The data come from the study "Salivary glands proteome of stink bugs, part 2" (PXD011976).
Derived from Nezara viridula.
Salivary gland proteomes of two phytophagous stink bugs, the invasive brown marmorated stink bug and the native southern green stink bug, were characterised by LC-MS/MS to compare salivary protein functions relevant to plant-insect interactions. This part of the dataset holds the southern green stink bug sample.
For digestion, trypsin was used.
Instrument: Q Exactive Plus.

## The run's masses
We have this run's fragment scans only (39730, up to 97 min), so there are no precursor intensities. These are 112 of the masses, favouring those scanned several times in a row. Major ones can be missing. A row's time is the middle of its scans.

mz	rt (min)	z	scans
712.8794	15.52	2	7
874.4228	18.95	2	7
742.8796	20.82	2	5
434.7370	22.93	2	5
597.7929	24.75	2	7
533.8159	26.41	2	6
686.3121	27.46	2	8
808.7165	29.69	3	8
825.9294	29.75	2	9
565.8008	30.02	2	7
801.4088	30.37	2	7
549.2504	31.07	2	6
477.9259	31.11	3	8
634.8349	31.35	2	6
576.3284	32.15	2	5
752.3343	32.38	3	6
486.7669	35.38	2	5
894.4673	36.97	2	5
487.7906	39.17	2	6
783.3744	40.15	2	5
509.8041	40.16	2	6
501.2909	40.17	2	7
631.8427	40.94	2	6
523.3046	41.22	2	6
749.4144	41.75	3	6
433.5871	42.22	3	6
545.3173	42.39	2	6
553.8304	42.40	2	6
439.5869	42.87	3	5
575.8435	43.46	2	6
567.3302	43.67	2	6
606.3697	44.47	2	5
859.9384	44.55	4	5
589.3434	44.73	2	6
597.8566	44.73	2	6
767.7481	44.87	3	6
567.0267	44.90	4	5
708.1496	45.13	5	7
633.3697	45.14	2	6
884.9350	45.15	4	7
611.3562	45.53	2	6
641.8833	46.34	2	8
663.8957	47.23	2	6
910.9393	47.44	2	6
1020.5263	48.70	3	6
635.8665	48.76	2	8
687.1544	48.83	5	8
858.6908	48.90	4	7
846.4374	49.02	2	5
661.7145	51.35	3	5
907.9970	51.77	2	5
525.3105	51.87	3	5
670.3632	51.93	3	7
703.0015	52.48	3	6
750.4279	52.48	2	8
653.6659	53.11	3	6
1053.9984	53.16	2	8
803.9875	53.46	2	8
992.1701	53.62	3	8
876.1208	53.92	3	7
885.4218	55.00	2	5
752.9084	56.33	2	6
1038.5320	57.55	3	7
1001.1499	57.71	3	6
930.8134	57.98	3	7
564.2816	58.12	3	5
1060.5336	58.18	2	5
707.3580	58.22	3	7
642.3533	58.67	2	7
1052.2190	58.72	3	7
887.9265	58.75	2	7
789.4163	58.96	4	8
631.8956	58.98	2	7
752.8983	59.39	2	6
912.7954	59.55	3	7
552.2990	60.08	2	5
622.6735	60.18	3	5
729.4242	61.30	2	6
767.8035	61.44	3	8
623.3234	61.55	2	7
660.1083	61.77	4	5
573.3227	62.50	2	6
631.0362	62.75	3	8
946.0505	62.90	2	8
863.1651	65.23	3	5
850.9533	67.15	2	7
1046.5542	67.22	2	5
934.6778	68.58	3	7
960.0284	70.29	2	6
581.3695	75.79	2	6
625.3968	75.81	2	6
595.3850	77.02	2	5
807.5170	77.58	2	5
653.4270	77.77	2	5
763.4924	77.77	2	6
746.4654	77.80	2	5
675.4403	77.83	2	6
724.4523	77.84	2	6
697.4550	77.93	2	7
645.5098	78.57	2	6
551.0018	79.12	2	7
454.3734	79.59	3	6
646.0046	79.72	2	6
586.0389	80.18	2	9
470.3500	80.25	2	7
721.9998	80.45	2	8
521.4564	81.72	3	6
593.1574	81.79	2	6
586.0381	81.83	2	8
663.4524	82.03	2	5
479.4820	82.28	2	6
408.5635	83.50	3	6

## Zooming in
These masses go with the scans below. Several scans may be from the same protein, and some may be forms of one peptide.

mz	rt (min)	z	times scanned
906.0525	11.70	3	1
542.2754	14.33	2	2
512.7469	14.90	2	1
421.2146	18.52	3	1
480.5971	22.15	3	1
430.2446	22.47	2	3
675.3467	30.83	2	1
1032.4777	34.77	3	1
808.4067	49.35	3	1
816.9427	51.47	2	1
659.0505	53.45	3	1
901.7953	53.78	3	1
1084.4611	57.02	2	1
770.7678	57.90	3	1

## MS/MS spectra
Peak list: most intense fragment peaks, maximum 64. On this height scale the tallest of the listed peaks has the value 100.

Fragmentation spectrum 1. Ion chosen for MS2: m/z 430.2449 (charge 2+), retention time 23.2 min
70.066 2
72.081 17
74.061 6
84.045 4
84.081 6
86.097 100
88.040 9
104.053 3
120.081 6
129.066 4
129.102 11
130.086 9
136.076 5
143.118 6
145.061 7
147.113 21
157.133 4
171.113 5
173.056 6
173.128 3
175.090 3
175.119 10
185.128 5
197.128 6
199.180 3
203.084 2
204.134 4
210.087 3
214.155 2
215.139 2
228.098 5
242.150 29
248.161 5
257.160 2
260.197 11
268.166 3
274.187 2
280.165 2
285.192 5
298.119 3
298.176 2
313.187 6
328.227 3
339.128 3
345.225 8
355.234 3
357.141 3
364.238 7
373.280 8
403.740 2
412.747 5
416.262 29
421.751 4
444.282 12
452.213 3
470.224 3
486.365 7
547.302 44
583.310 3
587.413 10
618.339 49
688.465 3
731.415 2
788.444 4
Candidate: AGLAMAAVR 99%
Assignments: 175.119 [y_1] | 274.187 [y_2] | 345.225 [y_3] | 416.262 [y_4] | 547.302 [y_5] | 618.339 [y_6] | 788.444 [y_8] | 129.066 [b_2] | 242.150 [b_3] | 313.187 [b_4] | 257.160 [y_2-NH3] | 214.155 [a_3] | 285.192 [a_4] | 143.118 [int GL-CO] | 157.133 [int LA-CO] | 171.113 [int GL] | 175.090 [int AM-CO] | 185.128 [int LA] | 203.084 [int AM] | 72.081 [V immonium] | 86.097 [L/I immonium] | 104.053 [M immonium]

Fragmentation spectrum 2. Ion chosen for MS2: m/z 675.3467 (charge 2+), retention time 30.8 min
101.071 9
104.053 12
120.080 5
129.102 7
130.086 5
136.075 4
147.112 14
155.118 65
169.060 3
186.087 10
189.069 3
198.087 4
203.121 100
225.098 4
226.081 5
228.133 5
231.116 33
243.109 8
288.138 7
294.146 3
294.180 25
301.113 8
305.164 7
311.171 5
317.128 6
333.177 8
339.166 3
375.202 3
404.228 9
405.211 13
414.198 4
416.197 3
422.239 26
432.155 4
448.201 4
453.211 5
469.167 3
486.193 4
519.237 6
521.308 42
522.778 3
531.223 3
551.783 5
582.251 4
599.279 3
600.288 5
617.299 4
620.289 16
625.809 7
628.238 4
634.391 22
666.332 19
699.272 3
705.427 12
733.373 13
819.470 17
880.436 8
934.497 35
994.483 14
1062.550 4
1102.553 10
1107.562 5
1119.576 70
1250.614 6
Candidate: VMGQDNAIVQFK 99%
Assignments: 147.112 [y_1] | 294.180 [y_2] | 422.239 [y_3] | 521.308 [y_4] | 634.391 [y_5] | 705.427 [y_6] | 819.470 [y_7] | 934.497 [y_8] | 1062.550 [y_9] | 1119.576 [y_10] | 1250.614 [y_11] | 625.809 [y_11^2] | 231.116 [b_2] | 288.138 [b_3] | 416.197 [b_4] | 531.223 [b_5] | 129.102 [y_1-H2O] | 130.086 [y_1-NH3] | 404.228 [y_3-H2O] | 405.211 [y_3-NH3] | 522.778 [y_9-H2O^2] | 1102.553 [y_10-NH3] | 551.783 [y_10-NH3^2] | 617.299 [y_11-NH3^2] | 628.238 [b_6-NH3] | 699.272 [b_7-NH3] | 203.121 [a_2] | 186.087 [int GQ] | 189.069 [int MG] | 228.133 [int VQ] | 301.113 [int GQD] | 317.128 [int MGQ] | 375.202 [int VQF] | 414.198 [int DNAI] | 432.155 [int MGQD] | 101.071 [Q immonium] | 104.053 [M immonium] | 120.080 [F immonium]

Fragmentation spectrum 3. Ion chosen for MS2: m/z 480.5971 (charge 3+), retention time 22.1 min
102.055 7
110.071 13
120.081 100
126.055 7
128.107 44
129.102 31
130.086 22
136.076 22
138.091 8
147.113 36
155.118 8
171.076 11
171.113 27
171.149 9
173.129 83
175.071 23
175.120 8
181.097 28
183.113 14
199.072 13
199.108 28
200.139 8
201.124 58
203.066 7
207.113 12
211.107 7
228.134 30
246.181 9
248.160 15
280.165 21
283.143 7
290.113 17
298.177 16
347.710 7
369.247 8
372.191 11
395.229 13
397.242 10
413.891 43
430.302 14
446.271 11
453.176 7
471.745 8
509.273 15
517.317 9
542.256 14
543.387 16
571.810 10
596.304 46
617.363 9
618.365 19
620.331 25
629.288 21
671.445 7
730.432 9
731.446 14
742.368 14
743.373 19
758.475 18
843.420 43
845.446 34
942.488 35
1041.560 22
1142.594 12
Candidate: VTPTVVTLSHEEK 99%
Assignments: 147.113 [y_1] | 542.256 [y_4] | 629.288 [y_5] | 742.368 [y_6] | 843.420 [y_7] | 942.488 [y_8] | 471.745 [y_8^2] | 1041.560 [y_9] | 1142.594 [y_10] | 571.810 [y_10^2] | 620.331 [y_11^2] | 413.891 [y_11^3] | 201.124 [b_2] | 298.177 [b_3] | 129.102 [y_1-H2O] | 130.086 [y_1-NH3] | 183.113 [b_2-H2O] | 280.165 [b_3-H2O] | 173.129 [a_2] | 397.242 [int PTVV] | 102.055 [E immonium] | 110.071 [H immonium]
Apparently also in the isolation window: ESFSNFTK (2+, m/z 480.23): 248.160 [y_2] | 395.229 [y_3] | 509.273 [y_4] | 596.304 [y_5] | 743.373 [y_6]

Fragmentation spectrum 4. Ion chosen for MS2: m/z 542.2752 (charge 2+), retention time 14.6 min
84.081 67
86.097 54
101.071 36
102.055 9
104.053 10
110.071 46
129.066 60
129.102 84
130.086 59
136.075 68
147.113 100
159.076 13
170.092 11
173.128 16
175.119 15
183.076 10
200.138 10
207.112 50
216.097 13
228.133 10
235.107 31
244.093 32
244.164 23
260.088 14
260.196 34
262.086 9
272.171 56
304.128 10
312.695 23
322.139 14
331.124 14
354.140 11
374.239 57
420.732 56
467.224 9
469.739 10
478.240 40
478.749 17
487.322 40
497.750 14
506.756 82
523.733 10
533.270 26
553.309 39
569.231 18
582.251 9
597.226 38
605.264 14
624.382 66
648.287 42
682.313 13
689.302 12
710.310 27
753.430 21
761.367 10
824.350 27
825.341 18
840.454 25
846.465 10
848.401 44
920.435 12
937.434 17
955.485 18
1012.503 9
Candidate: AGDSEHINLK 99%
Assignments: 147.113 [y_1] | 260.196 [y_2] | 374.239 [y_3] | 487.322 [y_4] | 624.382 [y_5] | 312.695 [y_5^2] | 753.430 [y_6] | 840.454 [y_7] | 420.732 [y_7^2] | 955.485 [y_8] | 478.240 [y_8^2] | 1012.503 [y_9] | 506.756 [y_9^2] | 129.066 [b_2] | 244.093 [b_3] | 331.124 [b_4] | 597.226 [b_6] | 710.310 [b_7] | 824.350 [b_8] | 937.434 [b_9] | 129.102 [y_1-H2O] | 130.086 [y_1-NH3] | 497.750 [y_9-H2O^2] | 101.071 [a_2] | 216.097 [a_3] | 569.231 [a_6] | 682.313 [a_7] | 533.270 [precursor-H2O^2] | 200.138 [int IN-CO] | 228.133 [int IN] | 260.088 [int GDS] | 354.140 [int SEH] | 467.224 [int SEHI] | 84.081 [K-NH3 immonium] | 86.097 [L/I immonium] | 102.055 [E immonium] | 110.071 [H immonium]
Apparently also in the isolation window: YASIC[+57.0215]QANR (2+, m/z 541.76): 175.119 [y_1] | 235.107 [b_2] | 322.139 [b_3] | 648.287 [y_5] | 761.367 [y_6] | 848.401 [y_7]

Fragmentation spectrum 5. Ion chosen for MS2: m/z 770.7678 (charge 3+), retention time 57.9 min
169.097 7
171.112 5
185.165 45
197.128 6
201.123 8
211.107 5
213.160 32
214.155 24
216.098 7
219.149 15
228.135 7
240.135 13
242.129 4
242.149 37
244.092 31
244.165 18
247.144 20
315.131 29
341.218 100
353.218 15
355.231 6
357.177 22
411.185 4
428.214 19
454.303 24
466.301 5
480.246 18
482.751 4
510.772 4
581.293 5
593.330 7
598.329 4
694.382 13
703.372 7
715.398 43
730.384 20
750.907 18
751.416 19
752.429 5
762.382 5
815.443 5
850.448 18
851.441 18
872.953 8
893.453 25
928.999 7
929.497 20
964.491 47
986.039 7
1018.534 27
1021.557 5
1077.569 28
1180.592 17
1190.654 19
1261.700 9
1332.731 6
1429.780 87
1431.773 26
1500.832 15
Candidate: VLQIINEAPAALLAYHIGFEK 99%
Assignments: 480.246 [y_4] | 593.330 [y_5] | 730.384 [y_6] | 893.453 [y_7] | 964.491 [y_8] | 482.751 [y_8^2] | 1077.569 [y_9] | 1190.654 [y_10] | 1261.700 [y_11] | 1332.731 [y_12] | 1429.780 [y_13] | 715.398 [y_13^2] | 1500.832 [y_14] | 750.907 [y_14^2] | 815.443 [y_15^2] | 928.999 [y_17^2] | 213.160 [b_2] | 341.218 [b_3] | 454.303 [b_4] | 185.165 [a_2] | 169.097 [int AP] | 171.112 [int IG] | 214.155 [int LQ-CO] | 216.098 [int NE-CO] | 228.135 [int IN] | 240.135 [int APA] | 242.149 [int LQ] | 244.092 [int NE] | 315.131 [int NEA] | 353.218 [int PAAL] | 355.231 [int LQI] | 357.177 [int INE] | 428.214 [int INEA] | 466.301 [int PAALL]

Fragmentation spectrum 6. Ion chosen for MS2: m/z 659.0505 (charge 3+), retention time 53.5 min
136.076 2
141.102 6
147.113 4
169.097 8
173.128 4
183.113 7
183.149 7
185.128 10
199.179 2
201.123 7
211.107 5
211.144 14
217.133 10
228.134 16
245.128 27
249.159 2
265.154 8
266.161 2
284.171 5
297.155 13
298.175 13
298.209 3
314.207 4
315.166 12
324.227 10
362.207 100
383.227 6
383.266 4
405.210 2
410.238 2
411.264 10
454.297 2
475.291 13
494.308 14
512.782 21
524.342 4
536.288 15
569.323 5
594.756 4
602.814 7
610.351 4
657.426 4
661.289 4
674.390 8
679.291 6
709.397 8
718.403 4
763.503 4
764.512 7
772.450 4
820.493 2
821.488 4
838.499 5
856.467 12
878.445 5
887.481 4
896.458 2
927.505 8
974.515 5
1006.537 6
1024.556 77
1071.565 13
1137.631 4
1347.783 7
Candidate: LNSLLSPLLPAFSQPIHK 99%
Assignments: 147.113 [y_1] | 284.171 [y_2] | 494.308 [y_4] | 709.397 [y_6] | 856.467 [y_7] | 927.505 [y_8] | 1024.556 [y_9] | 512.782 [y_9^2] | 1137.631 [y_10] | 569.323 [y_10^2] | 1347.783 [y_12] | 674.390 [y_12^2] | 228.134 [b_2] | 315.166 [b_3] | 838.499 [b_8] | 266.161 [y_2-H2O] | 1006.537 [y_9-H2O] | 211.107 [b_2-NH3] | 297.155 [b_3-H2O] | 410.238 [b_4-H2O] | 610.351 [b_6-H2O] | 820.493 [b_8-H2O] | 298.175 [int LSP] | 314.207 [int SLL] | 324.227 [int PLL]

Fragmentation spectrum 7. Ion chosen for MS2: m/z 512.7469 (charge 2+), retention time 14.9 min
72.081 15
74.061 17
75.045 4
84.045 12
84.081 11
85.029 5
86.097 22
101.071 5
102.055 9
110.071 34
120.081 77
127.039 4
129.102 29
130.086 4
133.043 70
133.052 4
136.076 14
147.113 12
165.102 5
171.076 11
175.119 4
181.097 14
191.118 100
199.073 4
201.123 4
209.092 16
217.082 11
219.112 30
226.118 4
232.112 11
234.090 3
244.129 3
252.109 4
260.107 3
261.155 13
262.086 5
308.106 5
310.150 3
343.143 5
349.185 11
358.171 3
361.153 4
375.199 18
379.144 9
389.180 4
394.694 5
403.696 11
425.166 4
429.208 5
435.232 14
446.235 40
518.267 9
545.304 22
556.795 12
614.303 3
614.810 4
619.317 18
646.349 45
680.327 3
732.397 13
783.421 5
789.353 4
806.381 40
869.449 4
Candidate: AFC[+57.0215]TVANNK 99%
Assignments: 147.113 [y_1] | 261.155 [y_2] | 375.199 [y_3] | 446.235 [y_4] | 545.304 [y_5] | 646.349 [y_6] | 806.381 [y_7] | 403.696 [y_7^2] | 219.112 [b_2] | 379.144 [b_3] | 129.102 [y_1-H2O] | 130.086 [y_1-NH3] | 244.129 [y_2-NH3] | 358.171 [y_3-NH3] | 429.208 [y_4-NH3] | 789.353 [y_7-NH3] | 191.118 [a_2] | 201.123 [int TV] | 234.090 [int C[+57.0215]T-CO] | 262.086 [int C[+57.0215]T] | 308.106 [int FC[+57.0215]] | 343.143 [int C[+57.0215]TV-H2O] | 361.153 [int C[+57.0215]TV] | 72.081 [V immonium] | 74.061 [T immonium] | 84.081 [K-NH3 immonium] | 120.081 [F immonium] | 133.043 [C(cam) immonium]

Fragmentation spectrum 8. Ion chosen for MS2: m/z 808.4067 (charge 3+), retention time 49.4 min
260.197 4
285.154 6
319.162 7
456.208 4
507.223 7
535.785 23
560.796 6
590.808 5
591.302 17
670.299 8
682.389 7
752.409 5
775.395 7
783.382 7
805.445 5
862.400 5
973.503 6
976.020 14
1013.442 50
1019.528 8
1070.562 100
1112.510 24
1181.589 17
Candidate: VPTQEDIDDVLQPYQHLIGDK 90%
Assignments: 319.162 [y_3] | 682.389 [y_6] | 973.503 [y_8] | 1070.562 [y_9] | 535.785 [y_9^2] | 670.299 [b_6] | 783.382 [b_7] | 1013.442 [b_9] | 1112.510 [b_10] | 1181.589 [y_10-NH3] | 590.808 [y_10-H2O^2] | 591.302 [y_10-NH3^2] | 456.208 [int PTQE] | 752.409 [int PYQHLI]

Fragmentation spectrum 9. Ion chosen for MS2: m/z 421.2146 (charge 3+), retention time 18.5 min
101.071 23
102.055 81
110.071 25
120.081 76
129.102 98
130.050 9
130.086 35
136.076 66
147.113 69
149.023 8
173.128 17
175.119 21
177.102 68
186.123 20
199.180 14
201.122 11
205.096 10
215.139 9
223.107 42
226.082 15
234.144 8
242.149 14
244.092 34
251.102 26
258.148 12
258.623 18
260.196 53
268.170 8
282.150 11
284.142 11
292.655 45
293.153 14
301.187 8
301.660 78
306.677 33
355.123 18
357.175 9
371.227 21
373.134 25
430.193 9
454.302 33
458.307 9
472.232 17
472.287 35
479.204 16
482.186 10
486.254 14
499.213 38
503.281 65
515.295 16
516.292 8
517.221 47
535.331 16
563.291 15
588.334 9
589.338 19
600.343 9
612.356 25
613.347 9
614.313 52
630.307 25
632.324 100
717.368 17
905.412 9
Candidate: GKEDSLENEIK 99%
Assignments: 147.113 [y_1] | 260.196 [y_2] | 503.281 [y_4] | 632.324 [y_5] | 186.123 [b_2] | 430.193 [b_4] | 517.221 [b_5] | 630.307 [b_6] | 129.102 [y_1-H2O] | 130.086 [y_1-NH3] | 371.227 [y_3-H2O] | 486.254 [y_4-NH3] | 614.313 [y_5-H2O] | 499.213 [b_5-H2O] | 355.123 [int ENE-H2O] | 357.175 [int LEN] | 373.134 [int ENE] | 102.055 [E immonium]

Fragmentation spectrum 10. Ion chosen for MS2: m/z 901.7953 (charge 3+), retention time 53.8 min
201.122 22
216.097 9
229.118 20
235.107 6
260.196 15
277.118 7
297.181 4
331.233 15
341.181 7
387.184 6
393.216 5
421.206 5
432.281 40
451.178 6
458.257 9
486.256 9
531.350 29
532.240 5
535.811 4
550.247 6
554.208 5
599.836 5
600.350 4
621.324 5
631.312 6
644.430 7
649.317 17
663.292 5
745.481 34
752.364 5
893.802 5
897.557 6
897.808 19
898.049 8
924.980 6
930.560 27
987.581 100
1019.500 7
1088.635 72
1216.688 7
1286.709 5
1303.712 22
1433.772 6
Candidate: VESGLYSTLSSFESQTGGQTIVTALK 99%
Assignments: 260.196 [y_2] | 331.233 [y_3] | 432.281 [y_4] | 531.350 [y_5] | 644.430 [y_6] | 745.481 [y_7] | 930.560 [y_9] | 987.581 [y_10] | 1088.635 [y_11] | 1216.688 [y_12] | 1303.712 [y_13] | 229.118 [b_2] | 486.256 [b_5] | 649.317 [b_6] | 535.811 [y_11-H2O^2] | 599.836 [y_12-H2O^2] | 924.980 [y_18-H2O^2] | 631.312 [b_6-H2O] | 1019.500 [b_10-H2O] | 201.122 [a_2] | 458.257 [a_5] | 621.324 [a_6] | 216.097 [int SQ] | 235.107 [int SF] | 277.118 [int FE] | 387.184 [int ESGL] | 421.206 [int SGLY] | 451.178 [int SSFE]

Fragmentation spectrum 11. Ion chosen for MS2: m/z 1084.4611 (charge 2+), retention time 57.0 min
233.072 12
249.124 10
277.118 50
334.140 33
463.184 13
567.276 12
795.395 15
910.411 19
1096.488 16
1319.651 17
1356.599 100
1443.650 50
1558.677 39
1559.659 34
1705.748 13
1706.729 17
Candidate: GEFEFDSPYWDDISDFAK 99%
Assignments: 567.276 [y_5] | 795.395 [y_7] | 910.411 [y_8] | 1096.488 [y_9] | 1356.599 [y_11] | 1443.650 [y_12] | 1558.677 [y_13] | 1705.748 [y_14] | 334.140 [b_3] | 463.184 [b_4] | 249.124 [int EF-CO] | 277.118 [int EF]

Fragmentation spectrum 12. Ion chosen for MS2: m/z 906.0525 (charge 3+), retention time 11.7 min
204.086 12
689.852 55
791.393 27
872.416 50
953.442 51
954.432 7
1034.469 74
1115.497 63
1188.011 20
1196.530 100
Candidate: unassigned

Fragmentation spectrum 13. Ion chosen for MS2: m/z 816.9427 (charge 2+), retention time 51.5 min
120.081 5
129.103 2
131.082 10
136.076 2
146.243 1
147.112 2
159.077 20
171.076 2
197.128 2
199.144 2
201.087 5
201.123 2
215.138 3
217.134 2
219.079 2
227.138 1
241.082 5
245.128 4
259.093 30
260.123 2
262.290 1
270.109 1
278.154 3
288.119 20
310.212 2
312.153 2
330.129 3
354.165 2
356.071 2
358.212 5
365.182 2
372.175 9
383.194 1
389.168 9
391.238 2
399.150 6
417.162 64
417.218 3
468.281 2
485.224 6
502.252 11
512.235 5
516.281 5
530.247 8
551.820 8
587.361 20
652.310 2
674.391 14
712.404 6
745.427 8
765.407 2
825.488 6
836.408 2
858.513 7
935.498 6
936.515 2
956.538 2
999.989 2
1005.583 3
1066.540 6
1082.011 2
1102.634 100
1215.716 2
Candidate: SAEEIPFLASPVIMK at M+1 99%
Assignments: 147.112 [y_1] | 278.154 [y_2] | 391.238 [y_3] | 587.361 [y_5] | 674.391 [y_6] | 745.427 [y_7] | 858.513 [y_8] | 1005.583 [y_9] | 1102.634 [y_10] | 551.820 [y_10^2] | 1215.716 [y_11] | 159.077 [b_2] | 288.119 [b_3] | 417.162 [b_4] | 530.247 [b_5] | 129.103 [y_1-H2O] | 270.109 [b_3-H2O] | 399.150 [b_4-H2O] | 512.235 [b_5-H2O] | 131.082 [a_2] | 260.123 [a_3] | 389.168 [a_4] | 502.252 [a_5] | 197.128 [int PV] | 201.087 [int AE] | 217.134 [int PF-CO] | 241.082 [int EE-H2O] | 245.128 [int PF] | 259.093 [int EE] | 310.212 [int PVI] | 330.129 [int AEE] | 354.165 [int EEI-H2O] | 358.212 [int IPF] | 372.175 [int EEI] | 516.281 [int PFLAS] | 120.081 [F immonium]

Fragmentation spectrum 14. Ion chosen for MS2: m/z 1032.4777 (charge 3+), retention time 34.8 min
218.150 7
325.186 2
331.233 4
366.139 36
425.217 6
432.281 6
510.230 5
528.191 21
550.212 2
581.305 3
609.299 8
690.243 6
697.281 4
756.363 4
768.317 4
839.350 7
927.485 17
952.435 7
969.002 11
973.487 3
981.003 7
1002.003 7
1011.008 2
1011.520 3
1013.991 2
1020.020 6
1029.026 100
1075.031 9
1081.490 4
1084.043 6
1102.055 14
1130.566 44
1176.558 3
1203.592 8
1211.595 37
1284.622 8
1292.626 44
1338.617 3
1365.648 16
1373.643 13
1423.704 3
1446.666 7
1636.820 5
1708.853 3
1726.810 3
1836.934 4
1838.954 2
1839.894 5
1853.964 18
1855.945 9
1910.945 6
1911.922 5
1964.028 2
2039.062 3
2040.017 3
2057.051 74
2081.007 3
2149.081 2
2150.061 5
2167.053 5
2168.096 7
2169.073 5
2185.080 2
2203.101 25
Candidate: unidentified

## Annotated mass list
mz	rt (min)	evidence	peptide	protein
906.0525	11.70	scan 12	not assigned	-
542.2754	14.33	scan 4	AGDSEHINLK	Small ubiquitin-related modifier (A0A9P0H6F0)
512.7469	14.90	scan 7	AFC[+57.0215]TVANNK	Uncharacterized protein (A0A9P0H558)
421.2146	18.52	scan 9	GKEDSLENEIK	Calcium/calmodulin-dependent protein kinase type 1 (A0A9P0ED65)
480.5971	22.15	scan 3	VTPTVVTLSHEEK	Uncharacterized protein (A0A9P0H558)
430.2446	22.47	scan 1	AGLAMAAVR	Small ubiquitin-related modifier (A0A9P0H6F0)
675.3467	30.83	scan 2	VMGQDNAIVQFK	Small ubiquitin-related modifier (A0A9P0H6F0)
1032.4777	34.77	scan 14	not assigned	-
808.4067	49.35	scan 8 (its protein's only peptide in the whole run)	VPTQEDIDDVLQPYQHLIGDK	ASCH domain-containing protein (A0A9P0MNY4) (rests on one peptide)
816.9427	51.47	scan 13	SAEEIPFLASPVIMK at M+1	Uncharacterized protein (A0A9P0H558)
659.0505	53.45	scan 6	LNSLLSPLLPAFSQPIHK	Uncharacterized protein (A0A9P0H558)
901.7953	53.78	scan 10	VESGLYSTLSSFESQTGGQTIVTALK	Uncharacterized protein (A0A9P0H558)
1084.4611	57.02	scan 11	GEFEFDSPYWDDISDFAK	Calcium/calmodulin-dependent protein kinase type 1 (A0A9P0ED65)
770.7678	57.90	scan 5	VLQIINEAPAALLAYHIGFEK	Uncharacterized protein (A0A9P0H558)

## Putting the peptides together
- Scans 1, 2 and 4: 3 peptides of Small ubiquitin-related modifier (NEZAVI_LOCUS6420, A0A9P0H6F0). These scans cover residues 10-31 and 49-57 of its 96 residues.
- Scans 3, 5, 6, 7, 10 and 13: 6 peptides of Uncharacterized protein (NEZAVI_LOCUS5859, A0A9P0H558). These scans cover residues 36-48, 60-68, 166-186, 210-235, 299-316 and 385-399 of its 484 residues.
- Scans 9 and 11: 2 peptides of Calcium/calmodulin-dependent protein kinase type 1 (NEZAVI_LOCUS4852, A0A9P0ED65). These scans cover residues 71-81 and 245-262 of its 352 residues.